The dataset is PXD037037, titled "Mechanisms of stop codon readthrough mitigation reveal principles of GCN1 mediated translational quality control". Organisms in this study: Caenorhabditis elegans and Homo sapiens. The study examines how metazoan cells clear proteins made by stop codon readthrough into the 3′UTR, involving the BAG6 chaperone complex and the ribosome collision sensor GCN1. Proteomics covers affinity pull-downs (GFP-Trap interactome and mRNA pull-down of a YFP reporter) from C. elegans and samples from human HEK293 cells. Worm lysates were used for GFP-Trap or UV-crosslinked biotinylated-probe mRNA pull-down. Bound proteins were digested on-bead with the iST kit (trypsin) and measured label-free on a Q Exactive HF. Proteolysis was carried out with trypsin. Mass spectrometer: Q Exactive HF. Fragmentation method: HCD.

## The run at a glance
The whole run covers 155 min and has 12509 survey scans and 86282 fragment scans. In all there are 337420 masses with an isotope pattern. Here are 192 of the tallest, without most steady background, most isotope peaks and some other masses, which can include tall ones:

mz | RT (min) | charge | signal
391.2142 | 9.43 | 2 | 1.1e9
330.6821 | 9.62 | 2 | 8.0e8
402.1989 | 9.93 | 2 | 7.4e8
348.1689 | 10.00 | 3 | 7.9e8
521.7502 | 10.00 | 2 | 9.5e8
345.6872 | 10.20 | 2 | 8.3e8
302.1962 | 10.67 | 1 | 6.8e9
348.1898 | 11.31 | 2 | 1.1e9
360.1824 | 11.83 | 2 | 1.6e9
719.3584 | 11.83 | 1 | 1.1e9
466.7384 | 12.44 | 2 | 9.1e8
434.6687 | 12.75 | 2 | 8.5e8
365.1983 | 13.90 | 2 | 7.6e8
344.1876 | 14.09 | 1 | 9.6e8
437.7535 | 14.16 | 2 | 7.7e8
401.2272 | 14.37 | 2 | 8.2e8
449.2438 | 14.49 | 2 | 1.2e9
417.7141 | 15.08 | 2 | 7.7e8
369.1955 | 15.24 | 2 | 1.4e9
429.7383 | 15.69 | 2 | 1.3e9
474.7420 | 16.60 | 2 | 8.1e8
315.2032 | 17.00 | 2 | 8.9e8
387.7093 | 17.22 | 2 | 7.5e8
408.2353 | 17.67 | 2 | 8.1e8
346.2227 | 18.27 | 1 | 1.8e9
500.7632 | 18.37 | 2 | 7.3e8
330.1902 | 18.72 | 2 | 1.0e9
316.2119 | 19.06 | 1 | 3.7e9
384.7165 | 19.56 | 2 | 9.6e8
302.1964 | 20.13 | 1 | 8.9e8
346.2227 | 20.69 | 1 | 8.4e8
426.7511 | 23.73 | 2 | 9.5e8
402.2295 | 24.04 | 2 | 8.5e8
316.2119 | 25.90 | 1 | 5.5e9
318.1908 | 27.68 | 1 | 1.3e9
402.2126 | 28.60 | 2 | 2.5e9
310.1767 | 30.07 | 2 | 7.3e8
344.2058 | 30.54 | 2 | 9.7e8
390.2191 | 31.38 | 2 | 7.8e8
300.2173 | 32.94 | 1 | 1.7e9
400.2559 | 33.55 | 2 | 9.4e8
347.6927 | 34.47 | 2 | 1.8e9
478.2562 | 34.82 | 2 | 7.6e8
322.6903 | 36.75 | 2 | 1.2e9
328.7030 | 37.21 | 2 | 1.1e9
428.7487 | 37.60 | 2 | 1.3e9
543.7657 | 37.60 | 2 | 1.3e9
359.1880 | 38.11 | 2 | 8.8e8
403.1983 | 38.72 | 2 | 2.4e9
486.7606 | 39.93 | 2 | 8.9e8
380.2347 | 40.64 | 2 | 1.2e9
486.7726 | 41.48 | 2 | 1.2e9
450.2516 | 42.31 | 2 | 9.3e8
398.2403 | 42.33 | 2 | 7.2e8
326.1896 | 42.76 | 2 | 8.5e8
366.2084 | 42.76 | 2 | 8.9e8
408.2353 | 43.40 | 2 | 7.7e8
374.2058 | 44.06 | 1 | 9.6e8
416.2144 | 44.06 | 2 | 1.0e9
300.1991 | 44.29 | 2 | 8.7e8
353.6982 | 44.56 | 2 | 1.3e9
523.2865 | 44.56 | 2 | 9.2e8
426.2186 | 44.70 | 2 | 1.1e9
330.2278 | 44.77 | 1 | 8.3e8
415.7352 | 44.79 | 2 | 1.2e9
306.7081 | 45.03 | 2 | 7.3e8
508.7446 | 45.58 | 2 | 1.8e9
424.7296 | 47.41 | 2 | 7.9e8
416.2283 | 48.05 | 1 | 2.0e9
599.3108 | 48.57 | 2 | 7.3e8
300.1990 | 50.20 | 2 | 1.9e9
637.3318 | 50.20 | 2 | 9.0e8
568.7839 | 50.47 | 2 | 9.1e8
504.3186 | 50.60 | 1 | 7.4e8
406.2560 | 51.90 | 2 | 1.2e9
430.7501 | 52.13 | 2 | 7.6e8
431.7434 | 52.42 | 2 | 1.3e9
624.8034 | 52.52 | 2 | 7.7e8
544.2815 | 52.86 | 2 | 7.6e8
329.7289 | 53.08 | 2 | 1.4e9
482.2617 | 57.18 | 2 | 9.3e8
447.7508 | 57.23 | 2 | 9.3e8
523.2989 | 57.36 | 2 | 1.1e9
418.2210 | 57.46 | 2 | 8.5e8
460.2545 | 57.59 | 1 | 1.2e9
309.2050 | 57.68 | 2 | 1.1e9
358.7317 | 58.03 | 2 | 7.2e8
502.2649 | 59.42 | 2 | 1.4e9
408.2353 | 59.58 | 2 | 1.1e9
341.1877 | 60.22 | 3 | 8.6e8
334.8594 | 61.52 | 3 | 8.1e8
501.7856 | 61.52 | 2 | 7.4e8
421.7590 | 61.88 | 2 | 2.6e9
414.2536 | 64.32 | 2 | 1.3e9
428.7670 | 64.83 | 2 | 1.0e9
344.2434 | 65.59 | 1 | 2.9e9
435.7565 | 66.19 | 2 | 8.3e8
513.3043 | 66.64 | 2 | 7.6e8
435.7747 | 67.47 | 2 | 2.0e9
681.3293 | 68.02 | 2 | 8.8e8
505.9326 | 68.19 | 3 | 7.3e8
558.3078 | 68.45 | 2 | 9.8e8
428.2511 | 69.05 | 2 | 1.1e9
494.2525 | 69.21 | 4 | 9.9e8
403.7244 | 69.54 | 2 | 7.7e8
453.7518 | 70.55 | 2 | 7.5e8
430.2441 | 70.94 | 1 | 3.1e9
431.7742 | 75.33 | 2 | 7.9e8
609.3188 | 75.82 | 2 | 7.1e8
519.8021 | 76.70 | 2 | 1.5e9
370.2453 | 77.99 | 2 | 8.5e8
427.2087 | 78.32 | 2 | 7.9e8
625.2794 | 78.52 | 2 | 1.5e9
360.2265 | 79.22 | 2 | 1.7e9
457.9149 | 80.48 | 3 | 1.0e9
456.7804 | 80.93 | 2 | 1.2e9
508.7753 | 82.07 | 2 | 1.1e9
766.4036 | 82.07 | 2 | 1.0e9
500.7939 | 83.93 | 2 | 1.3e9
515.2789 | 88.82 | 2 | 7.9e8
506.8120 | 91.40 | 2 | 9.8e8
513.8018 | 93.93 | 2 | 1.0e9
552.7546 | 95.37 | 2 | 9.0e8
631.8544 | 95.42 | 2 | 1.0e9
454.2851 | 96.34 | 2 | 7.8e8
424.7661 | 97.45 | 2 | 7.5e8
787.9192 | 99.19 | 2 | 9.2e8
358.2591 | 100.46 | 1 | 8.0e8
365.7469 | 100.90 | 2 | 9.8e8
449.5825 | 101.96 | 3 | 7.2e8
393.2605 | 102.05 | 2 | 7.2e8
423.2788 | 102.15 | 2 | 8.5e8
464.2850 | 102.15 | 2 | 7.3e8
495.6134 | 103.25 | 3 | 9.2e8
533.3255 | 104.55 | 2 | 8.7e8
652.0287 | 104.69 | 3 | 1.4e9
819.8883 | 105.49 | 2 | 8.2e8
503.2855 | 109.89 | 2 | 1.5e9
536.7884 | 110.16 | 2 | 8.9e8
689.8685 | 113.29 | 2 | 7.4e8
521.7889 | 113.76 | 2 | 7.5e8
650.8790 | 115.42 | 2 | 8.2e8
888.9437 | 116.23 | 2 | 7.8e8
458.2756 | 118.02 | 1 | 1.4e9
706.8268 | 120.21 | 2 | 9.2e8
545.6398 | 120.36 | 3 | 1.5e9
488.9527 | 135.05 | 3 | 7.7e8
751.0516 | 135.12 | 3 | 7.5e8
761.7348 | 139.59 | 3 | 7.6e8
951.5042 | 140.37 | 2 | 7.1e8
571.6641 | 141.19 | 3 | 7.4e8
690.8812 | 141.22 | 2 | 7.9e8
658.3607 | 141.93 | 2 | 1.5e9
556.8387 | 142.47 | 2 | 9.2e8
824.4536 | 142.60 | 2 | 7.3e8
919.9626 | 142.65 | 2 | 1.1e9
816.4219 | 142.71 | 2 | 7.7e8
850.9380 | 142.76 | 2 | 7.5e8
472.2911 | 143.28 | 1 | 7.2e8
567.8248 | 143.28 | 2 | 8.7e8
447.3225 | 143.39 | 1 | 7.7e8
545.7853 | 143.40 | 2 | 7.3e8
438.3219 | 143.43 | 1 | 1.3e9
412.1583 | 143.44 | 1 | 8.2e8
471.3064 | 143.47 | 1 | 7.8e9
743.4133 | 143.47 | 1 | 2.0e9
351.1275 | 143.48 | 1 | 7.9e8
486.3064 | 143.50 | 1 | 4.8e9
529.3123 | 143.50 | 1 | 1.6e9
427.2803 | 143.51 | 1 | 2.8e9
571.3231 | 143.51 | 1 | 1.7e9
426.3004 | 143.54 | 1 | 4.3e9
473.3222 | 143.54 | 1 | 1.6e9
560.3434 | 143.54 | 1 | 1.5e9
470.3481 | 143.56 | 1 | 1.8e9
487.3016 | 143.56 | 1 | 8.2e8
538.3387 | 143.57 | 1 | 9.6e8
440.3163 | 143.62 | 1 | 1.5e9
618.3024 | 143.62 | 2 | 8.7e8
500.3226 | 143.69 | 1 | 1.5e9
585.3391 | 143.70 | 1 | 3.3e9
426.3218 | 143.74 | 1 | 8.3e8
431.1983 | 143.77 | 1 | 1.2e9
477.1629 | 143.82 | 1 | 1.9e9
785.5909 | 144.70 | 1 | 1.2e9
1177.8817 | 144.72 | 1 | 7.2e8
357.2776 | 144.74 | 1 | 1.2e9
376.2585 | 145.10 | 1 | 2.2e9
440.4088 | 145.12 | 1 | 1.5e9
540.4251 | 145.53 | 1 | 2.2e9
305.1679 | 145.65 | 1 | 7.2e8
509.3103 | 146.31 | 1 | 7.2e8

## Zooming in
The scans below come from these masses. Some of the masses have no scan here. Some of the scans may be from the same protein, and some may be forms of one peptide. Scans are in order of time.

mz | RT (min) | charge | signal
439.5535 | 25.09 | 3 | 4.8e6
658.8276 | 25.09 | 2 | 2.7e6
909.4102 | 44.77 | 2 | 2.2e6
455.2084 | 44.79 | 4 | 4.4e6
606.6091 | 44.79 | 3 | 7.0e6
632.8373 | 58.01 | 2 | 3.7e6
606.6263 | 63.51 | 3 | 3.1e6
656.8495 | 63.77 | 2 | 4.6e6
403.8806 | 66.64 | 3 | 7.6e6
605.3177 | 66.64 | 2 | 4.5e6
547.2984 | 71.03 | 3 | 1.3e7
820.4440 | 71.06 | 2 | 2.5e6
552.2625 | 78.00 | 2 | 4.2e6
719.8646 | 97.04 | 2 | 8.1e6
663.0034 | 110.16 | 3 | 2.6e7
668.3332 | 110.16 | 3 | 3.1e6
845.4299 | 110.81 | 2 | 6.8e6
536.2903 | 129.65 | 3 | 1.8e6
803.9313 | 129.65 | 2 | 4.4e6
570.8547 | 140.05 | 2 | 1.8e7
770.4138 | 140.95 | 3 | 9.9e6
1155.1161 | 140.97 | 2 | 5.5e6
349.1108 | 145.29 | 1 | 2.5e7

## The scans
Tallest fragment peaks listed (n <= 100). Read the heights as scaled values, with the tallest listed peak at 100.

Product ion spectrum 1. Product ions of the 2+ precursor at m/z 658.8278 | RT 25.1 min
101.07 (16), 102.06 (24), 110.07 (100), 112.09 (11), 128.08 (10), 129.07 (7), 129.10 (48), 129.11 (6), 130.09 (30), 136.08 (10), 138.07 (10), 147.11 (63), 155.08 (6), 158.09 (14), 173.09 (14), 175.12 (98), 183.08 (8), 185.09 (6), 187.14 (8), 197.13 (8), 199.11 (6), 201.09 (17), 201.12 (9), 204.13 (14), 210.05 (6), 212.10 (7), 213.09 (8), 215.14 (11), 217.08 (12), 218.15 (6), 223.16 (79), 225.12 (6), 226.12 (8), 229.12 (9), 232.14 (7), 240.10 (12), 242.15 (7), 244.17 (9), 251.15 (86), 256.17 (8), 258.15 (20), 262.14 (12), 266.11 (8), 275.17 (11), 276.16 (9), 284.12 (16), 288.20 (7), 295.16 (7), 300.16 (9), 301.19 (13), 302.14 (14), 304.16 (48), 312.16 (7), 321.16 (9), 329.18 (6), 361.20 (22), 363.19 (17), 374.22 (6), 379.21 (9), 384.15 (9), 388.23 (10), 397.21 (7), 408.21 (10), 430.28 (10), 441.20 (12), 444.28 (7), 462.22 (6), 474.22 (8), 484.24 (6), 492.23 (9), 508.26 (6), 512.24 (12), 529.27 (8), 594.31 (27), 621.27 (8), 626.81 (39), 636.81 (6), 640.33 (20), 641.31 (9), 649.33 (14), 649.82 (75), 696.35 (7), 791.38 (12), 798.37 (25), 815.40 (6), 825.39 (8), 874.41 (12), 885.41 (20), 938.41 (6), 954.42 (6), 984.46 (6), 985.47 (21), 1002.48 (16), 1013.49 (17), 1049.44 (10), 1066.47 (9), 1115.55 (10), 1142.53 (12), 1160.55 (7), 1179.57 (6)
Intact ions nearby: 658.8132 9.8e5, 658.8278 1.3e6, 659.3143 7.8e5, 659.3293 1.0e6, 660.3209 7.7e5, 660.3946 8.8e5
Best candidate: EATLSPEREER
Est. probability: 99%
Source protein: Protein Scribble homolog let-413 (let-413, O61967)
Peak labels: a1 102.06 | immonium R-17 112.09 | immonium R 129.11 | y1-17 158.09 | a2 173.09 | y1 175.12 | b2-18 183.08 | b2 201.09 | b3-18 284.12 | b3 302.14 | y2 304.16 | b4-18 397.21 | y6^2 408.21 | b5-18 484.24 | y8^2 508.26 | y10^2 594.31 | p-18^2 649.82 | y6-17 798.37 | y6 815.40 | y7-17 885.41 | b9 1013.49 | b10 1142.53

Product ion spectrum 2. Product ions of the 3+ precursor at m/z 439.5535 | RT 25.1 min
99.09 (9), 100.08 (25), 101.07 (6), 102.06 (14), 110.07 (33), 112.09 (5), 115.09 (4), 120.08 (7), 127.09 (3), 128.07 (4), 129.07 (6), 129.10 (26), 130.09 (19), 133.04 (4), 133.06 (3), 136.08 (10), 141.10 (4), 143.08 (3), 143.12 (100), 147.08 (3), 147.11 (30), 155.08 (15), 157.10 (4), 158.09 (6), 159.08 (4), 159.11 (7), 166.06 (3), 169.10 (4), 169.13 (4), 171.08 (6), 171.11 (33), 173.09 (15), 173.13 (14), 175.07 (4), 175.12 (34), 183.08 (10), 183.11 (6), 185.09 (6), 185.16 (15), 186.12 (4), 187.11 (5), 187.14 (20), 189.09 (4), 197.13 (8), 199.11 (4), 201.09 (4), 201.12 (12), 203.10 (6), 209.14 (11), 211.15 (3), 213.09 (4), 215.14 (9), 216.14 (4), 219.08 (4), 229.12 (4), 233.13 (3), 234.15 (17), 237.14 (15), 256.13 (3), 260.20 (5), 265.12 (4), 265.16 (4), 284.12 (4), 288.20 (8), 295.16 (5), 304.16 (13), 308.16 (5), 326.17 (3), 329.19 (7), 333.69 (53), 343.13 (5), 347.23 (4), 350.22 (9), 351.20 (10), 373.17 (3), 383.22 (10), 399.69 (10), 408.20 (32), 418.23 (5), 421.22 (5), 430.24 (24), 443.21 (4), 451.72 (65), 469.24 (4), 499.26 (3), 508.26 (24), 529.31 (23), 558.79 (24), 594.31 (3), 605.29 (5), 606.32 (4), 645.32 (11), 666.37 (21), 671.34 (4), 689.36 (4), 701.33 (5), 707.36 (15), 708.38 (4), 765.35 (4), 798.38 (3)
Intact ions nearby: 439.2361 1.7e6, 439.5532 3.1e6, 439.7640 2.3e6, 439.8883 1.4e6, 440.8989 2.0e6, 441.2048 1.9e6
The same neutral mass as scan 1, at another charge and at about the same time. Recurring here: scan 1's b2, y1, y2, y6^2, y8^2 and y10^2.
Best candidate: EATLSPEREER
Est. probability: 99%
Source protein: Protein Scribble homolog let-413 (let-413, O61967)
Peak labels: a1 102.06 | immonium R-17 112.09 | y1-17 158.09 | a2 173.09 | y1 175.12 | b2-18 183.08 | b2 201.09 | b3-18 284.12 | y4^2 295.16 | y2 304.16 | y6-17^2 399.69 | y6^2 408.20 | y7-17^2 443.21 | y7^2 451.72 | y8-18^2 499.26 | y8^2 508.26 | y9^2 558.79 | y10^2 594.31 | y6-17 798.38

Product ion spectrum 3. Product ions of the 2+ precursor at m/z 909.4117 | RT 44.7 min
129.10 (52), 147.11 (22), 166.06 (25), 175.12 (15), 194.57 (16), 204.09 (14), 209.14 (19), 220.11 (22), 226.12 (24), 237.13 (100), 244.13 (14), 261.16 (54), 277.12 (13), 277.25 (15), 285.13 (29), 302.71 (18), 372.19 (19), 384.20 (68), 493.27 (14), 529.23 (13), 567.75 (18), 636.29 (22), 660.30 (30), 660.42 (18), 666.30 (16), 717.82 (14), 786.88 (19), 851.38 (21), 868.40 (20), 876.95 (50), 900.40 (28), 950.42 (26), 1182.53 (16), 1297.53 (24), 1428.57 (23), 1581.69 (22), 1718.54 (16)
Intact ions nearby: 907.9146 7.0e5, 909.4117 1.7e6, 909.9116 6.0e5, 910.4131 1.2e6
Best candidate: VHFHDQADTTFEENK
Est. probability: 99%
Source protein: Protein Scribble homolog let-413 (let-413, O61967)
Peak labels: y1-18 129.10 | y1 147.11 | a2 209.14 | b2 237.13 | y2-17 244.13 | y2 261.16 | internal FE 277.12 | internal HF 285.13 | y3-18 372.19 | b3 384.20 | b10-18^2 567.75 | b5 636.29 | y5 666.30 | y12^2 717.82 | y7-17 851.38 | y7 868.40 | p-18^2 900.40 | b8 950.42 | y10 1182.53 | y11 1297.53 | y13 1581.69

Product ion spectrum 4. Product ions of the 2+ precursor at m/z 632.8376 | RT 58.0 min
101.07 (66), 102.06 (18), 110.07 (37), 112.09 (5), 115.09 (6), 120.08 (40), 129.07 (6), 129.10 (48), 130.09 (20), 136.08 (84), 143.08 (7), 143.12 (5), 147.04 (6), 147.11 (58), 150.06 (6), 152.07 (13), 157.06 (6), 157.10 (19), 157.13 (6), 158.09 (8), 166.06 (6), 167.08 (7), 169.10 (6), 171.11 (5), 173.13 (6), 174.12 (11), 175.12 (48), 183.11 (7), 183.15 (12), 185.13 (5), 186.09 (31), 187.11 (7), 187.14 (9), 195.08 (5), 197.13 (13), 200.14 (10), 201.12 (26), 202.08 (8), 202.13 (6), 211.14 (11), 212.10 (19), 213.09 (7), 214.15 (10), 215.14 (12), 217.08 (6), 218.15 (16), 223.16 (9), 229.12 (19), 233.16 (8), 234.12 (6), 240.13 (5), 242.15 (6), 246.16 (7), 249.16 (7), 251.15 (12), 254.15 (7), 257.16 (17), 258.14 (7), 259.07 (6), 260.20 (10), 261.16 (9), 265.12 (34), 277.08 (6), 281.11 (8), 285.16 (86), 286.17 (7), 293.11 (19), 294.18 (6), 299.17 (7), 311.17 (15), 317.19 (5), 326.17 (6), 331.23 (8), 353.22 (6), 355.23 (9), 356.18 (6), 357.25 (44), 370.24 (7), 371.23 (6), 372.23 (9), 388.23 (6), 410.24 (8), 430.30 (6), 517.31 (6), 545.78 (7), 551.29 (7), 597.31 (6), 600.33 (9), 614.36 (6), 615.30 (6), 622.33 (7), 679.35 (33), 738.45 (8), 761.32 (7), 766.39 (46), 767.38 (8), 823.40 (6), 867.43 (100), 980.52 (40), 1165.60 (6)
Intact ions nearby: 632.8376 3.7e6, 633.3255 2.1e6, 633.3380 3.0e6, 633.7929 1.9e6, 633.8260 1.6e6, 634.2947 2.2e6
Best candidate: VGQITSGAYNVR
Est. probability: 99%
Source protein: Dimethylglycine dehydrogenase, mitochondrial (CELE_Y37E3.17, A0A486WWC6)
Peak labels: immonium Q 101.07 | immonium R-17 112.09 | a2 129.10 | immonium Y 136.08 | b2 157.10 | y1-17 158.09 | y1 175.12 | a3 257.16 | b3 285.16 | internal GQI 299.17 | y3 388.23 | y10-18^2 545.78 | y4 551.29 | y5 622.33 | y6 679.35 | y7 766.39 | y8 867.43 | y9 980.52 | y11 1165.60

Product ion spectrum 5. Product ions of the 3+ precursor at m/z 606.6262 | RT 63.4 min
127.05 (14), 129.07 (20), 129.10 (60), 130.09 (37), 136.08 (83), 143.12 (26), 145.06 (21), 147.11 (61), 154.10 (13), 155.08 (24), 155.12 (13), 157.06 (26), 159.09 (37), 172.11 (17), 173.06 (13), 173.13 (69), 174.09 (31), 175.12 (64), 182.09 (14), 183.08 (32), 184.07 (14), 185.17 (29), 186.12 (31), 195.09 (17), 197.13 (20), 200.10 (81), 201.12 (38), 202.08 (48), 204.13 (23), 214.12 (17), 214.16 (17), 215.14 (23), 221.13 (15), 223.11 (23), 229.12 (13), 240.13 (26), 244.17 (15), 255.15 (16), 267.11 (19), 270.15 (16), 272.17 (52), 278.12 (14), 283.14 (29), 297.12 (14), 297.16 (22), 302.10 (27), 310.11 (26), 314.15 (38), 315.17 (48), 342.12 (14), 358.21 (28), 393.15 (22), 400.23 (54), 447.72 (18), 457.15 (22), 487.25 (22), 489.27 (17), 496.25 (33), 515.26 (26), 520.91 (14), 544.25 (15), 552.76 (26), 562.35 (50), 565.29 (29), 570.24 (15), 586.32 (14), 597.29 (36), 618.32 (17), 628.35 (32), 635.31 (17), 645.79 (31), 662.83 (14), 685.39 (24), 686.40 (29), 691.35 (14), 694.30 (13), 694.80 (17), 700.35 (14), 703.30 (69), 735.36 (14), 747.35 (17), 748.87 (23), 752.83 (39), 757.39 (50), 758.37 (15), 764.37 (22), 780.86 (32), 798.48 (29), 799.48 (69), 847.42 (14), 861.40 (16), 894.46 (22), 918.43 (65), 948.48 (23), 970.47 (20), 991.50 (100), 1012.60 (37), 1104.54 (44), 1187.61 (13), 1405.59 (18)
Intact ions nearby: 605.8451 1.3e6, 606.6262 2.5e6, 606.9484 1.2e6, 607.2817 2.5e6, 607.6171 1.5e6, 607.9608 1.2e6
Best candidate: GSIDGHM(+15.99)LPHEIDQPR
Est. probability: 99%
Source protein: Protein Scribble homolog let-413 (let-413, O61967)
Peak labels: b2-18 127.05 | b2 145.06 | y1 175.12 | b3-18 240.13 | y2-17 255.15 | y2 272.17 | internal DGH 310.11 | internal GHM(+15.99) 342.12 | y3 400.23 | y7^2 447.72 | internal DGHM(+15.99) 457.15 | y8-18^2 487.25 | y8^2 496.25 | y4 515.26 | y13^3 520.91 | y5 628.35 | y13-64^2 748.87 | y6 757.39 | y13^2 780.86 | y7 894.46 | y8 991.50

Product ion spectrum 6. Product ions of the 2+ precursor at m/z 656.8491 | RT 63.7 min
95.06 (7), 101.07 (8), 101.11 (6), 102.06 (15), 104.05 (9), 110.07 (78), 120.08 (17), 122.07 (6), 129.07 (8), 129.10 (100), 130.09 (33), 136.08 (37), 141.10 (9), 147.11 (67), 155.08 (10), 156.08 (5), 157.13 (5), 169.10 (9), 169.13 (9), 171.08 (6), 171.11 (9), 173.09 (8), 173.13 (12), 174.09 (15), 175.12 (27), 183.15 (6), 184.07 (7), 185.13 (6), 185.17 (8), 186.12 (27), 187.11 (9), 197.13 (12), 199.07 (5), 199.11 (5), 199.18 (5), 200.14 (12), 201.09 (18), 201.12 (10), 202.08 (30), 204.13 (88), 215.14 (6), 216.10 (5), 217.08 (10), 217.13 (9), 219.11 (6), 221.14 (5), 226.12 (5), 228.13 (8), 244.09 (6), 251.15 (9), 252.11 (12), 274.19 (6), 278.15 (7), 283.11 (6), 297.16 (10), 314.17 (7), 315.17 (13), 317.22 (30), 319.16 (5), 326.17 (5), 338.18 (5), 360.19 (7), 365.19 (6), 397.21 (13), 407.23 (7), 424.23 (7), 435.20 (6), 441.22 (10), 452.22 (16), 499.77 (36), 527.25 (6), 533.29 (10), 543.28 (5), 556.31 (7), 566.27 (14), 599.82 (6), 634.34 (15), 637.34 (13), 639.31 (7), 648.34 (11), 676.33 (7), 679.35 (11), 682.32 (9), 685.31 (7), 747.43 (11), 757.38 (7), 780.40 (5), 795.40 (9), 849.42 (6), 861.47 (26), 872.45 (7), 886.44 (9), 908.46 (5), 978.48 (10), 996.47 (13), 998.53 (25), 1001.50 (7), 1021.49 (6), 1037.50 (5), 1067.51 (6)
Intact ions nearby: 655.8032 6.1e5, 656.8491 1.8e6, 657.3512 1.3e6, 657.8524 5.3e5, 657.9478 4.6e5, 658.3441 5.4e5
Best candidate: NSLHNLTSEIGK
Est. probability: 99%
Source protein: Protein Scribble homolog let-413 (let-413, O61967)
Peak labels: immonium K 101.11 | immonium E 102.06 | immonium H 110.07 | y1-18 129.10 | y1-17 130.09 | y1 147.11 | internal IG 171.11 | internal SL-28 173.13 | a2 174.09 | b2-18 184.07 | y2-18 186.12 | y2-17 187.11 | internal LT-18 197.13 | internal SE-18 199.07 | internal NL-28 200.14 | internal SL 201.12 | b2 202.08 | y2 204.13 | internal LT 215.14 | internal SE 217.08 | internal NL 228.13 | internal LH 251.15 | internal HN 252.11 | b3-18 297.16 | b3 315.17 | y3 317.22 | internal SLH 338.18 | internal LHN 365.19 | a4 424.23 | b4-17 435.20 | b4 452.22 | y9^2 499.77 | y5 533.29 | y10^2 556.31 | b5 566.27 | y11^2 599.82 | y6 634.34 | p-17^2 648.34 | b6 679.35 | y7 747.43 | b7 780.40 | b8-18 849.42 | y8 861.47 | b9 996.47 | y9 998.53
Probably co-isolated: KFEAAEPVYMK [z=2] - y2 278.15 | y3 441.22 | y5 637.34 | b6 676.33 | b8 872.45 | y8 908.46 | y9 1037.50

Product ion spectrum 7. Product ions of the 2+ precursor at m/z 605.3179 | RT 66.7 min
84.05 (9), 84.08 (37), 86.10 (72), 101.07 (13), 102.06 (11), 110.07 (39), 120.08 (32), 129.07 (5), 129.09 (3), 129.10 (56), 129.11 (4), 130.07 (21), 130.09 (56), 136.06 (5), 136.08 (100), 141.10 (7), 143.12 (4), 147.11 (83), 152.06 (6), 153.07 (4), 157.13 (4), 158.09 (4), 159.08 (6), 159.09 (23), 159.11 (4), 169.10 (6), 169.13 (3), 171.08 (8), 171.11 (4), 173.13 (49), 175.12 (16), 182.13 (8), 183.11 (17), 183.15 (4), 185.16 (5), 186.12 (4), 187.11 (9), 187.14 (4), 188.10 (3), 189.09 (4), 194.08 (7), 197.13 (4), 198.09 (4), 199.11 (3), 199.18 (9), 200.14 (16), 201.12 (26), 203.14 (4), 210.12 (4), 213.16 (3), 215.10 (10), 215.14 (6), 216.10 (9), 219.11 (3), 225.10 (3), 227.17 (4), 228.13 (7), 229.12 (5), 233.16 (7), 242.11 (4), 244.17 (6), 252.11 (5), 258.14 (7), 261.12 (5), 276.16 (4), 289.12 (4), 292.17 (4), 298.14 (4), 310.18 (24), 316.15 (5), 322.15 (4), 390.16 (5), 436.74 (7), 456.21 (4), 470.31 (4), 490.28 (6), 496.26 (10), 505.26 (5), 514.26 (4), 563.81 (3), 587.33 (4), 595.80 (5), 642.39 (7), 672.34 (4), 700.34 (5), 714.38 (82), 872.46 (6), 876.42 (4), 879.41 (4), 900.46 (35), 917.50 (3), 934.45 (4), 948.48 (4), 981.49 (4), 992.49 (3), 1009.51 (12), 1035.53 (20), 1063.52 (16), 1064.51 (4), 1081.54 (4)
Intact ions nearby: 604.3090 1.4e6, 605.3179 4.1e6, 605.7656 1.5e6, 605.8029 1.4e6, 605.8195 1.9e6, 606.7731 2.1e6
Best candidate: TVIREDWYK
Est. probability: 98%
Source protein: Dimethylglycine dehydrogenase, mitochondrial (CELE_Y37E3.17, A0A486WWC6)
Peak labels: immonium E-18 84.05 | immonium K-17 84.08 | immonium L/I 86.10 | immonium E 102.06 | y1-18 129.10 | immonium R 129.11 | y1-17 130.09 | immonium Y 136.08 | y1 147.11 | immonium W 159.09 | a2 173.13 | b2-18 183.11 | internal VI-28 185.16 | b2 201.12 | internal VI 213.16 | y2-18 292.17 | y2 310.18 | b4 470.31 | y3 496.26 | y7^2 505.26 | internal IRED 514.26 | b6 714.38 | a7 872.46 | y6-17 879.41 | b7 900.46 | y7-17 992.49 | y7 1009.51 | a8 1035.53 | b8 1063.52

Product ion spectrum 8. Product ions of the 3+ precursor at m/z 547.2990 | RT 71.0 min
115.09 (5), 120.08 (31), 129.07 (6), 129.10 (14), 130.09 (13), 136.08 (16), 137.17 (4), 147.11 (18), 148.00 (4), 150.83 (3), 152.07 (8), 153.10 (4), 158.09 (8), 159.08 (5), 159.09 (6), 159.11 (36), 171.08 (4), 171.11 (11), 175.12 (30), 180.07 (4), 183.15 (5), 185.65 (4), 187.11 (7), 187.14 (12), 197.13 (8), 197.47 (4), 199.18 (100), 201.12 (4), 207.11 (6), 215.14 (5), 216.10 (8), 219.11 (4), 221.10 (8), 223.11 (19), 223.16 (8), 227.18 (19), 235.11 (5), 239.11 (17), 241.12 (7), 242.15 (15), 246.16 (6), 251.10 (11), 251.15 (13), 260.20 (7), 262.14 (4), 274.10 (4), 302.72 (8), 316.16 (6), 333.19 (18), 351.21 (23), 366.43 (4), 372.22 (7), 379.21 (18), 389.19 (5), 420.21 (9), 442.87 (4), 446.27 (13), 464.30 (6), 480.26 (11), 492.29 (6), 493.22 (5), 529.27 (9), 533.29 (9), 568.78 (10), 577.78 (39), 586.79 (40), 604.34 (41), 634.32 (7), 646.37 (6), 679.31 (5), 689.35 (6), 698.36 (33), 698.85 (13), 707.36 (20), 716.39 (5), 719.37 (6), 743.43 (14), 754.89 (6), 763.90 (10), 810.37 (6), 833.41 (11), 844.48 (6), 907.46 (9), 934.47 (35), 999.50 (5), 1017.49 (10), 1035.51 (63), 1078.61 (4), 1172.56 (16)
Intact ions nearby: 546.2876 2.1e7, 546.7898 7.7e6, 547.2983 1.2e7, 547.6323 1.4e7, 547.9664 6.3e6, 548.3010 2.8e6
Best candidate: ILGALHTTNDGTISAR
Est. probability: 99%
Source protein: Dimethylglycine dehydrogenase, mitochondrial (CELE_Y37E3.17, A0A486WWC6)
Peak labels: internal GA 129.07 | y1-17 158.09 | internal GT 159.08 | internal LG 171.11 | y1 175.12 | internal TI-28 187.14 | internal TI-18 197.13 | a2 199.18 | internal IS 201.12 | internal TI 215.14 | internal TN 216.10 | internal HT-18 221.10 | internal LH-28 223.16 | b2 227.18 | internal HT 239.11 | internal LGA 242.15 | y2 246.16 | internal LH 251.15 | internal DGT 274.10 | y3-17 316.16 | y3 333.19 | internal GALH 379.21 | y4 446.27 | y11-18^2 577.78 | y11^2 586.79 | y6 604.34 | y12-18^2 634.32 | b14-17^2 689.35 | y14-18^2 698.36 | y14-17^2 698.85 | y14^2 707.36 | y7 719.37 | y15-18^2 754.89 | y15^2 763.90 | y8 833.41 | y9 934.47 | y10-18 1017.49 | y10 1035.51 | y11 1172.56

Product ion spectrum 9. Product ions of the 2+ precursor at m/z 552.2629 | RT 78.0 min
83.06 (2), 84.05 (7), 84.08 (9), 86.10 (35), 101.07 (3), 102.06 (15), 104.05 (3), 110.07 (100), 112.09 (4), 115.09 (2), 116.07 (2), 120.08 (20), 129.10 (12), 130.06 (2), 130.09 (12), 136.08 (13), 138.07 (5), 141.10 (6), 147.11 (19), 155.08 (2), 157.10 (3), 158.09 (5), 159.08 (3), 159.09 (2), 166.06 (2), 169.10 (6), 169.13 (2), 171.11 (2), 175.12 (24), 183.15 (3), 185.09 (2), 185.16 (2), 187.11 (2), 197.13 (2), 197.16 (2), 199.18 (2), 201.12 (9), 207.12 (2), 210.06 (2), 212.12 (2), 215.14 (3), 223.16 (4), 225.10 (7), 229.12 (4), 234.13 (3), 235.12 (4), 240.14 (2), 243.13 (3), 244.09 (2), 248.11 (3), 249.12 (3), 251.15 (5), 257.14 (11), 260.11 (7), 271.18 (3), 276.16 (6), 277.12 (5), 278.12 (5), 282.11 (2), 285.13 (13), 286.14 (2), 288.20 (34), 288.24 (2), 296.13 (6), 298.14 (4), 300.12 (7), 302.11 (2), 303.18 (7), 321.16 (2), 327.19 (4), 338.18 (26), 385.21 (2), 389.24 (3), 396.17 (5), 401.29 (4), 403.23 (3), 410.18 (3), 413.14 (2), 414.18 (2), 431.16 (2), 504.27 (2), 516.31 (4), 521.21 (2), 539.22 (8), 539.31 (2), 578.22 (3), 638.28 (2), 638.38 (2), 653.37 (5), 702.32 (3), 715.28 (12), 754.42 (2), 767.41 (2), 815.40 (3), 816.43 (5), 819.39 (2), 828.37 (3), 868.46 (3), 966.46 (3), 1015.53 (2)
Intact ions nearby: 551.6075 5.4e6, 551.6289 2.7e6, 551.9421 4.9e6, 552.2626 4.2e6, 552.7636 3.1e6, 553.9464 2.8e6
Best candidate: HFEWDIEK
Est. probability: 99%
Source protein: Cysteine protease atg-4.1 (atg-4.1, K8ESC5)
Peak labels: immonium E-18 84.05 | immonium K-17 84.08 | immonium L/I 86.10 | immonium E 102.06 | immonium H 110.07 | immonium F 120.08 | y1-18 129.10 | y1-17 130.09 | y1 147.11 | immonium W 159.09 | a2 257.14 | y2 276.16 | b2 285.13 | y3 389.24 | b3-18 396.17 | internal EWD-18 413.14 | b3 414.18 | internal EWD 431.16 | y4 504.27 | internal FEWD 578.22 | b5 715.28 | y6 819.39 | b6 828.37 | y7 966.46
Probably co-isolated: HSANEVFTEVNHLR [z=3] - y1 175.12 | b2 225.10 | y2 288.20 | b3 296.13 | b4 410.18 | b5 539.22 | y4 539.31 | y6 767.41 | y7 868.46 | y8 1015.53

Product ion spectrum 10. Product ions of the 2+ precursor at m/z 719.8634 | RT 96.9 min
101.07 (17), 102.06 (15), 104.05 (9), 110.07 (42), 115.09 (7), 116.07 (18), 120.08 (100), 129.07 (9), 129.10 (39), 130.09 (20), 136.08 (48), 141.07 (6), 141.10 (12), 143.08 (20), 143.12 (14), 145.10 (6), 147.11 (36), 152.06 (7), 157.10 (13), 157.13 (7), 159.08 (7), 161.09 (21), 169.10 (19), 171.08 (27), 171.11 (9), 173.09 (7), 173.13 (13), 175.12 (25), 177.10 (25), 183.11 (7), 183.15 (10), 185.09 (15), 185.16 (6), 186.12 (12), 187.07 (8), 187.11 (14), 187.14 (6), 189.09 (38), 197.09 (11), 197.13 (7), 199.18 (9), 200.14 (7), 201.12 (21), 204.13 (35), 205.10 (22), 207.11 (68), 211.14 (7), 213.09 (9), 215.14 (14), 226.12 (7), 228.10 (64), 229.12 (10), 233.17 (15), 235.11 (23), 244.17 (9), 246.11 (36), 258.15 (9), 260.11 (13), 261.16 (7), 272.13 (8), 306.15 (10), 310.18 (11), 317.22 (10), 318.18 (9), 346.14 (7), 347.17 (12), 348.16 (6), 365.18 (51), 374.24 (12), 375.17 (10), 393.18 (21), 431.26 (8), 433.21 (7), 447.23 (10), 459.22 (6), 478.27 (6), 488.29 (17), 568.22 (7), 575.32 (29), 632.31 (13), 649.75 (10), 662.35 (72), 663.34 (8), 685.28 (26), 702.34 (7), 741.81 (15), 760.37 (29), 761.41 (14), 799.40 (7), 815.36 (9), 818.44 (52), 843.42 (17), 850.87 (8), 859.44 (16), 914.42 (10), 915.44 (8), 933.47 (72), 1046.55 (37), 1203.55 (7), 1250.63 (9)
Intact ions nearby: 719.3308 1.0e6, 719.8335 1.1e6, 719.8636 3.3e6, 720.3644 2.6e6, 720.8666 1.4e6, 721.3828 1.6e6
Best candidate: STGFLDGVSSGGGIGK
Est. probability: 99%
Source protein: Dimethylglycine dehydrogenase, mitochondrial (CELE_Y37E3.17, A0A486WWC6)
Peak labels: immonium F 120.08 | y1-18 129.10 | y1-17 130.09 | internal TG-18 141.07 | internal GI-28 143.12 | y1 147.11 | internal GV 157.10 | internal TG 159.08 | a2 161.09 | b2-18 171.08 | internal GI 171.11 | internal GF-28 177.10 | y2-18 186.12 | y2-17 187.11 | b2 189.09 | internal LD-28 201.12 | y2 204.13 | internal GF 205.10 | b3-18 228.10 | internal LD 229.12 | internal FL-28 233.17 | b3 246.11 | internal FL 261.16 | internal DGV 272.13 | internal TGF 306.15 | y3 317.22 | internal GFL 318.18 | a4 365.18 | y4 374.24 | b4-18 375.17 | b4 393.18 | y5 431.26 | internal GFLD 433.21 | y6 488.29 | y7 575.32 | y8 662.35 | y9 761.41 | y10 818.44 | y11-18 915.44 | y11 933.47 | y12 1046.55 | y14 1250.63

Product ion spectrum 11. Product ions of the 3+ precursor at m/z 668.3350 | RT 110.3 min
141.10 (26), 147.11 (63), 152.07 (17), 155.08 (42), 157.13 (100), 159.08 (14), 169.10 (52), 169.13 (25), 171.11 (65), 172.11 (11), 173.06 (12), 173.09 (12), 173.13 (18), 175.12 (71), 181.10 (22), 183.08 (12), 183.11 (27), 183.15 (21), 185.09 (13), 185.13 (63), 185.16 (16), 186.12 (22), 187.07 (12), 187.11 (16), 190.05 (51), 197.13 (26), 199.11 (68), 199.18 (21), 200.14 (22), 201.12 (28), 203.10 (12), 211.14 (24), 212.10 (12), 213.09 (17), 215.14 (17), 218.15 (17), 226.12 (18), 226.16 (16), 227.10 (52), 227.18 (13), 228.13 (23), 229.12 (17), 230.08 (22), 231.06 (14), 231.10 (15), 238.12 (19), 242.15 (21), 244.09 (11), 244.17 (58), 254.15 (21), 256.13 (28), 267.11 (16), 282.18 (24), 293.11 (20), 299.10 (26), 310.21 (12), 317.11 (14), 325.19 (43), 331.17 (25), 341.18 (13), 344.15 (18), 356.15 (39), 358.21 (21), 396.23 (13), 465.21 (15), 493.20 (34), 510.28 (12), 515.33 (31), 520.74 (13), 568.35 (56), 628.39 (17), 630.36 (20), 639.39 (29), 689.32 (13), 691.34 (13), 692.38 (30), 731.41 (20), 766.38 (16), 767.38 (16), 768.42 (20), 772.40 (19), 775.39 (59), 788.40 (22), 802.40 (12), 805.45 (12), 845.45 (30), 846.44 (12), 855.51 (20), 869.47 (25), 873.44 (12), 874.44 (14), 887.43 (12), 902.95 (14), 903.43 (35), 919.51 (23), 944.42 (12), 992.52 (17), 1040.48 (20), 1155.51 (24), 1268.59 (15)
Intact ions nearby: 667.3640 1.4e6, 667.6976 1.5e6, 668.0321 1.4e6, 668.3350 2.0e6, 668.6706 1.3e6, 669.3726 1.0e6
Best candidate: TPGPTPAIIDH(+15.99)DSTFYVR
Est. probability: 75%
Source protein: Dimethylglycine dehydrogenase, mitochondrial (CELE_Y37E3.17, A0A486WWC6), if the peptide is right
Peak labels: a2 171.11 | y1 175.12 | b2-18 181.10 | b2 199.11 | a3 228.13 | b3-18 238.12 | b3 256.13 | internal PAI 282.18 | y8^2 520.74 | y11^2 691.34 | y13-18^2 766.38 | y6 772.40 | y13^2 775.39 | y15^2 874.44 | y7 887.43 | y16^2 902.95 | y8 1040.48 | y9 1155.51 | y10 1268.59

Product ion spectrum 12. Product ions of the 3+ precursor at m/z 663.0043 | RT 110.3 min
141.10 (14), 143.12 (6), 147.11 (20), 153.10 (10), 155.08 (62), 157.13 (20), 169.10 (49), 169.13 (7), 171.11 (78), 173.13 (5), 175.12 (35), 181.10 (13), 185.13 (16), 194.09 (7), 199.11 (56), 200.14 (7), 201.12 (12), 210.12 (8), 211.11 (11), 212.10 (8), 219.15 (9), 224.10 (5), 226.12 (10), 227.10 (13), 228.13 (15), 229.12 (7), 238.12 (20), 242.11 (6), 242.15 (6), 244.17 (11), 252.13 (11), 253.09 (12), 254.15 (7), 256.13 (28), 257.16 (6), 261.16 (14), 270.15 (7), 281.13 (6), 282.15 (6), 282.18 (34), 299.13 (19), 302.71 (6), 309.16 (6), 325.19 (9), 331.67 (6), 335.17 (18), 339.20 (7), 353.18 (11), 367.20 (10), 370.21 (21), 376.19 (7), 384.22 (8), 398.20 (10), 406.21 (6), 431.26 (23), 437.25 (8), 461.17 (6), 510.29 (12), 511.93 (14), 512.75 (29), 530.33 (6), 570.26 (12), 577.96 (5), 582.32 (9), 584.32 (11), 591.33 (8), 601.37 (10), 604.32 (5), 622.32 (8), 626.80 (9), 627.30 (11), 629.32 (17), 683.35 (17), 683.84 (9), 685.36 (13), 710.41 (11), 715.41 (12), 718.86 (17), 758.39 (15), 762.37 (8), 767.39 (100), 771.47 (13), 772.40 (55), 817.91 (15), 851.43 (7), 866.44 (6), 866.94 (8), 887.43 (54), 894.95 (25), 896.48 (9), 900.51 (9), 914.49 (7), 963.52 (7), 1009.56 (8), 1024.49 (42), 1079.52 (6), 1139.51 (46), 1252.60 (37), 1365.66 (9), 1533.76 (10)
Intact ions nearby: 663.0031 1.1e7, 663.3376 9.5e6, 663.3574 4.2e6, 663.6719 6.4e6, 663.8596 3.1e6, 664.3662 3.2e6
Best candidate: TPGPTPAIIDHDSTFYVR
Est. probability: 99%
Source protein: Dimethylglycine dehydrogenase, mitochondrial (CELE_Y37E3.17, A0A486WWC6)
Peak labels: internal PA-28 141.10 | internal PG 155.08 | internal AI-28 157.13 | internal PA 169.10 | a2 171.11 | y1 175.12 | b2-18 181.10 | internal AI 185.13 | b2 199.11 | internal ID-28 201.12 | a3 228.13 | internal ID 229.12 | b3-18 238.12 | internal PGP 252.13 | internal DH 253.09 | b3 256.13 | y2-17 257.16 | internal TPA 270.15 | internal PAI 282.18 | a4 325.19 | b4-18 335.17 | b4 353.18 | internal PTPA 367.20 | y3 437.25 | internal PAIID 510.29 | y8^2 512.75 | y9^2 570.26 | y15^3 577.96 | y4 584.32 | b7-18 604.32 | b7 622.32 | y10^2 626.80 | y10^2+i 627.30 | y17^3 629.32 | y11^2 683.35 | y5 685.36 | y12^2 718.86 | y13-18^2 758.39 | y13^2 767.39 | y6 772.40 | y14^2 817.91 | y15^2 866.44 | y15^2+i 866.94 | y7 887.43 | y16^2 894.95 | b10 963.52 | y8 1024.49 | y9 1139.51 | y10 1252.60 | y11 1365.66 | y13 1533.76

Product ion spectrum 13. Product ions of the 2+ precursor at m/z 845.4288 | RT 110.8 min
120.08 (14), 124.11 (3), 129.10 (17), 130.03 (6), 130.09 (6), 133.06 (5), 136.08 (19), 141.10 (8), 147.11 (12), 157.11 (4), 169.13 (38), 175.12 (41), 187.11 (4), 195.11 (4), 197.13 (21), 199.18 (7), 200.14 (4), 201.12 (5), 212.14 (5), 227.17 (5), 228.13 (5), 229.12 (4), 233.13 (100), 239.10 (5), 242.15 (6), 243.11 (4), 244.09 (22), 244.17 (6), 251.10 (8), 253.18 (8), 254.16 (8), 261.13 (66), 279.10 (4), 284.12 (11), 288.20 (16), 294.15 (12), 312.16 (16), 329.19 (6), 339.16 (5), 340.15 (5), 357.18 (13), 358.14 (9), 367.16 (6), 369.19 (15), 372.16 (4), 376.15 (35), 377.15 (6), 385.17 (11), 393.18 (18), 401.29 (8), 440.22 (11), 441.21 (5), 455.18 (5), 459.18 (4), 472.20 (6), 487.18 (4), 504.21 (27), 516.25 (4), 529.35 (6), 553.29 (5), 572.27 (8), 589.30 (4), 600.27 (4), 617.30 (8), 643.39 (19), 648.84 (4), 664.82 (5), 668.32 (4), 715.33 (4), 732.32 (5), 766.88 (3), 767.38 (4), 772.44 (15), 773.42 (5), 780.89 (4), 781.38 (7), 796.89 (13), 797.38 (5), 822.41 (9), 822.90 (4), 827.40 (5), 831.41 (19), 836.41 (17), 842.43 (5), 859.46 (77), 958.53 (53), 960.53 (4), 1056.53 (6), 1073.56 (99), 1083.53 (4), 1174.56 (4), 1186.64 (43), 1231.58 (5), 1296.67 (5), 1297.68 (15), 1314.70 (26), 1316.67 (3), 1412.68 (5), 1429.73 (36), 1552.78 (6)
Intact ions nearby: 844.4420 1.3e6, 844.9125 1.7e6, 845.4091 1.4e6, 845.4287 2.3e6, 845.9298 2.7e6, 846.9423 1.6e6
Best candidate: M(+15.99)LDQLDVSENQIIR
Est. probability: 99%
Source protein: Protein Scribble homolog let-413 (let-413, O61967)
Peak labels: y1-18 157.11 | y1 175.12 | internal VS 187.11 | b2-64 197.13 | internal II-28 199.18 | internal LD-28 201.12 | internal II 227.17 | internal LD 229.12 | a2 233.13 | internal QL 242.15 | internal NQ 243.11 | internal DQ 244.09 | b2 261.13 | y2 288.20 | b3-64 312.16 | internal LDQ 357.18 | b3 376.15 | y3 401.29 | b4-64 440.22 | b4-17 487.18 | b4 504.21 | y4 529.35 | a5 589.30 | b5-17 600.27 | b5 617.30 | y5 643.39 | b6-64 668.32 | b6 732.32 | y6 772.44 | y7-17 842.43 | y7 859.46 | y8 958.53 | y9-17 1056.53 | y9 1073.56 | y10 1186.64 | y11-17 1297.68 | y11 1314.70 | y12 1429.73

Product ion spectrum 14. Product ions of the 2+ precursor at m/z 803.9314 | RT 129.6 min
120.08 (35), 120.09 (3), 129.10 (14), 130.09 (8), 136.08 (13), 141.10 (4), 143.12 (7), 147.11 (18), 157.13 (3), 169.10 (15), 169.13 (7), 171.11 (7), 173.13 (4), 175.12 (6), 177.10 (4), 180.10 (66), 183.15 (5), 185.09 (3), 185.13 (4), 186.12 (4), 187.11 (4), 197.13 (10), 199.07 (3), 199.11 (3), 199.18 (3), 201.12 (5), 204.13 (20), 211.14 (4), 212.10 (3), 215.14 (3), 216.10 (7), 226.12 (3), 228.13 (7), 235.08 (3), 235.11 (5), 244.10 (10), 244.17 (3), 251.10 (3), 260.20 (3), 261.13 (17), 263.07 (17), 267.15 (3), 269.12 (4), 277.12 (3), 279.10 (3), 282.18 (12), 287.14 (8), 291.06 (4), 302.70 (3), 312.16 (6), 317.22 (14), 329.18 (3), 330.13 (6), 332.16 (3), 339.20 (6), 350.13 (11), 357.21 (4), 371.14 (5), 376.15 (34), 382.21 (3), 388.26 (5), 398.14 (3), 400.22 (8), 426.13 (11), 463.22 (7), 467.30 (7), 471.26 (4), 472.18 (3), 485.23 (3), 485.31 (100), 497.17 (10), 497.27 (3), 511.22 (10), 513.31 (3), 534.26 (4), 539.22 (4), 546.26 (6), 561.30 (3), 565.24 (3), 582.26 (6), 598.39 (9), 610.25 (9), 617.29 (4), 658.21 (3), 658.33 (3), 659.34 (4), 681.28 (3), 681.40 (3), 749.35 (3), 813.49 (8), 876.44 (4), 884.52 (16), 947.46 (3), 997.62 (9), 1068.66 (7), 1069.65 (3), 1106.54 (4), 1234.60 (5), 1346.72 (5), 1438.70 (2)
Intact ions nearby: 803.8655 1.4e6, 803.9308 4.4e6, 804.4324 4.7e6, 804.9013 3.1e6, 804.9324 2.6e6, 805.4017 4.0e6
Best candidate: LM(+15.99)DYAIASQIPALGK
Est. probability: 99%
Source protein: Dimethylglycine dehydrogenase, mitochondrial (CELE_Y37E3.17, A0A486WWC6)
Peak labels: y1-18 129.10 | y1-17 130.09 | immonium Y 136.08 | y1 147.11 | y2-18 186.12 | y2-17 187.11 | b2-64 197.13 | y2 204.13 | b2 261.13 | internal ASQ-18 269.12 | internal IPA 282.18 | internal ASQ 287.14 | b3-64 312.16 | y3 317.22 | internal SQI 329.18 | internal QIP 339.20 | internal DYA 350.13 | b3 376.15 | y4 388.26 | internal IASQ 400.22 | internal M(+15.99)DY 426.13 | internal DYAI 463.22 | y5 485.31 | internal M(+15.99)DYA 497.17 | a4 511.22 | b4 539.22 | b5-64 546.26 | a5 582.26 | y6 598.39 | b5 610.25 | b6-64 659.34 | y8 813.49 | y9 884.52 | y10 997.62 | y13 1346.72

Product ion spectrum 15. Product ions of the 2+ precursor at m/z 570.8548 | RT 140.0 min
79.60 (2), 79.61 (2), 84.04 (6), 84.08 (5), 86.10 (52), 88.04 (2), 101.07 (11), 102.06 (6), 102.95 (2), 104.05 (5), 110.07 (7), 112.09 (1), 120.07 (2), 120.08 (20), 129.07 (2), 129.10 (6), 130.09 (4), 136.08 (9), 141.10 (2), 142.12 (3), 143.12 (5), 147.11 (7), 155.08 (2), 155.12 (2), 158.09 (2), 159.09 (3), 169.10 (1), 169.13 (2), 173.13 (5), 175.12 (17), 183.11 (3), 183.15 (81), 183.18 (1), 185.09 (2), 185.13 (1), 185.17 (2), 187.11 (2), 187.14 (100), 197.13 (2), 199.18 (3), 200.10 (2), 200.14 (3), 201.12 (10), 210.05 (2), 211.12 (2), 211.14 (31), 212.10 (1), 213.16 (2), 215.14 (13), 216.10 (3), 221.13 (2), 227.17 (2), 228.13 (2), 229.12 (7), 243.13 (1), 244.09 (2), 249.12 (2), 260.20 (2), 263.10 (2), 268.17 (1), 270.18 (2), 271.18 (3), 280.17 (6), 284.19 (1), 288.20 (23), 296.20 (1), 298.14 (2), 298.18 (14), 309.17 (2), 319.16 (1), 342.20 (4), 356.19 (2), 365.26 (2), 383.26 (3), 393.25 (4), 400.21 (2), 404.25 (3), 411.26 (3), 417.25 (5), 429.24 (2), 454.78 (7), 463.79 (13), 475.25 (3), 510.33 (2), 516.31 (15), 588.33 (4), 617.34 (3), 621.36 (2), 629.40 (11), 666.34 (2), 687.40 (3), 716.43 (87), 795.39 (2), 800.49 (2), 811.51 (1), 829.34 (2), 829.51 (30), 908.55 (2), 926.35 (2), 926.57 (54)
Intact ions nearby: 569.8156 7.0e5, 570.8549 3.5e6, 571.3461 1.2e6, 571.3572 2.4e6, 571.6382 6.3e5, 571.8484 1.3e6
Best candidate: TIPLSIVELR
Est. probability: 99%
Source protein: Protein Scribble homolog let-413 (let-413, O61967)
Peak labels: immonium E-18 84.04 | immonium L/I 86.10 | immonium E 102.06 | immonium R-17 112.09 | y1-17 158.09 | internal LS-28 173.13 | y1 175.12 | internal LS-18 183.11 | internal IP-28 183.15 | internal IV-28 185.17 | a2 187.14 | b2-18 197.13 | internal LS 201.12 | internal IP 211.14 | internal IV 213.16 | b2 215.14 | internal VE 229.12 | internal EL 243.13 | y2-17 271.18 | internal PLS-18 280.17 | y2 288.20 | internal PLS 298.18 | internal IVE 342.20 | internal IPLS 411.26 | y3 417.25 | y8-18^2 454.78 | y8^2 463.79 | internal PLSIV 510.33 | y4 516.31 | y5 629.40 | y6 716.43 | y7-18 811.51 | y7 829.51 | y8-18 908.55 | y8 926.57

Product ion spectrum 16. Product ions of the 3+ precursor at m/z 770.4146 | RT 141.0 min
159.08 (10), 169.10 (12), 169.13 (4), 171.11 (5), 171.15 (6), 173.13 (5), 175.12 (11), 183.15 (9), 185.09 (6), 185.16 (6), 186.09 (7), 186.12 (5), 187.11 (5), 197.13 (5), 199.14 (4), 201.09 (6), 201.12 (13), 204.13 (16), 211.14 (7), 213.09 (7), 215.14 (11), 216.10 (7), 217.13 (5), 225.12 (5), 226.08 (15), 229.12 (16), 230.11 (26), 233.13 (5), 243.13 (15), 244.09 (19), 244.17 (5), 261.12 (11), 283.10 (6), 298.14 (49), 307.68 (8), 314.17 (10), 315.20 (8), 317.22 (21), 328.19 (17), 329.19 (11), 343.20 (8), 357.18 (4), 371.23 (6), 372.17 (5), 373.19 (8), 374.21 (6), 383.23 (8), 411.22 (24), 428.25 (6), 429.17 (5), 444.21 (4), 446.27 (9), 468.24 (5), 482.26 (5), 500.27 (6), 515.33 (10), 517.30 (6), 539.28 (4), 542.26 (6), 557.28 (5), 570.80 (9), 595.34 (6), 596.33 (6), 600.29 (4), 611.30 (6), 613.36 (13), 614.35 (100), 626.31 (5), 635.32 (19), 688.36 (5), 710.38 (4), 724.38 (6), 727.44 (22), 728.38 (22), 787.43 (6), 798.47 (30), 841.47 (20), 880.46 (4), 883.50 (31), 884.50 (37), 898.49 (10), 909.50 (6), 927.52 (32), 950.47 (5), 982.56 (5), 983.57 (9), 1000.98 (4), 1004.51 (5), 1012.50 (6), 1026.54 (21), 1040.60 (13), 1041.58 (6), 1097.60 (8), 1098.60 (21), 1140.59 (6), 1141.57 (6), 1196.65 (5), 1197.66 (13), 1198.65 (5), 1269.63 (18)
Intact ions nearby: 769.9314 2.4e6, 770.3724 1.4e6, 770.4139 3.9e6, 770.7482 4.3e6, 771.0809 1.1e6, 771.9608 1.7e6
Best candidate: KLEELDLGQNELEALPAEIGK
Est. probability: 99%
Source protein: Protein Scribble homolog let-413 (let-413, O61967)
Peak labels: internal PA 169.10 | internal LG 171.11 | internal LP-28 183.15 | internal GQ 186.09 | y2-18 186.12 | y2-17 187.11 | internal EA 201.09 | internal LD-28 201.12 | y2 204.13 | internal LP 211.14 | internal LE-28 215.14 | internal NE-28 216.10 | internal LE-18 225.12 | internal NE-18 226.08 | internal LD 229.12 | internal LE 243.13 | internal NE 244.09 | internal PAE 298.14 | y6^2 307.68 | internal LEA 314.17 | y3 317.22 | internal NEL 357.18 | b3 371.23 | internal LEE 372.17 | internal EALP 411.22 | y4-18 428.25 | internal GQNE 429.17 | y4 446.27 | internal PAEIG 468.24 | b4-18 482.26 | b4 500.27 | y5 517.30 | b10^2 570.80 | b5-18 595.34 | b5-17 596.33 | b5 613.36 | y6 614.35 | b11-18^2 626.31 | b11^2 635.32 | b6-18 710.38 | y7 727.44 | b6 728.38 | y8 798.47 | b7 841.47 | b8 898.49 | y9-18 909.50 | y9 927.52 | b9 1026.54 | y10 1040.60 | b10 1140.59 | b11 1269.63

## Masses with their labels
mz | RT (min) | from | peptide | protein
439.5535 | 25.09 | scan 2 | EATLSPEREER | let-413
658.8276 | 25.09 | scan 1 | EATLSPEREER | let-413
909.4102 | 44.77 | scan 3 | VHFHDQADTTFEENK | let-413
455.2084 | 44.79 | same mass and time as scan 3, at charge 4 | VHFHDQADTTFEENK | let-413
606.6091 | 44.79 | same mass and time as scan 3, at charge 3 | VHFHDQADTTFEENK | let-413
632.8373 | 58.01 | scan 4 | VGQITSGAYNVR | Dimethylglycine dehydrogenase, mitochondrial (A0A486WWC6)
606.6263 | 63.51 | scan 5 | GSIDGHM(+15.99)LPHEIDQPR | let-413
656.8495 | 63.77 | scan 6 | NSLHNLTSEIGK | let-413
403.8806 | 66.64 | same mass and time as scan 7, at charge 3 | TVIREDWYK | Dimethylglycine dehydrogenase, mitochondrial (A0A486WWC6)
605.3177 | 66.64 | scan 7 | TVIREDWYK | Dimethylglycine dehydrogenase, mitochondrial (A0A486WWC6)
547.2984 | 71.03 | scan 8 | ILGALHTTNDGTISAR | Dimethylglycine dehydrogenase, mitochondrial (A0A486WWC6)
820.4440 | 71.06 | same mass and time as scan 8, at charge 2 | ILGALHTTNDGTISAR | Dimethylglycine dehydrogenase, mitochondrial (A0A486WWC6)
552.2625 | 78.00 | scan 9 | HFEWDIEK | atg-4.1
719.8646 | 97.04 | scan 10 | STGFLDGVSSGGGIGK | Dimethylglycine dehydrogenase, mitochondrial (A0A486WWC6)
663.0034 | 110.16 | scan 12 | TPGPTPAIIDHDSTFYVR | Dimethylglycine dehydrogenase, mitochondrial (A0A486WWC6)
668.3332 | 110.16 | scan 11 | TPGPTPAIIDH(+15.99)DSTFYVR (uncertain) | Dimethylglycine dehydrogenase, mitochondrial (A0A486WWC6), if the peptide is right
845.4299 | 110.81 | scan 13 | M(+15.99)LDQLDVSENQIIR | let-413
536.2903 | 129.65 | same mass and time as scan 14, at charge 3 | LM(+15.99)DYAIASQIPALGK | Dimethylglycine dehydrogenase, mitochondrial (A0A486WWC6)
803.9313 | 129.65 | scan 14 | LM(+15.99)DYAIASQIPALGK | Dimethylglycine dehydrogenase, mitochondrial (A0A486WWC6)
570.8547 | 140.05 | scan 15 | TIPLSIVELR | let-413
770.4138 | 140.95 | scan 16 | KLEELDLGQNELEALPAEIGK | let-413
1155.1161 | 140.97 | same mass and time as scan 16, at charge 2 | KLEELDLGQNELEALPAEIGK | let-413
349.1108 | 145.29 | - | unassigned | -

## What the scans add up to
- Scans 1, 2, 3, 5, 6, 13, 15 and 16: 7 peptides of Protein Scribble homolog let-413 (let-413, O61967). These scans cover residues 165-195, 221-234, 276-287, 447-461, 486-501 and 538-548 of its 699 residues.
- Scans 4, 7, 8, 10, 12 and 14: 6 peptides of Dimethylglycine dehydrogenase, mitochondrial (CELE_Y37E3.17, A0A486WWC6). These scans cover residues 172-187, 273-290, 307-315, 379-394, 525-539 and 786-797 of its 840 residues. Scan 11 may belong here too.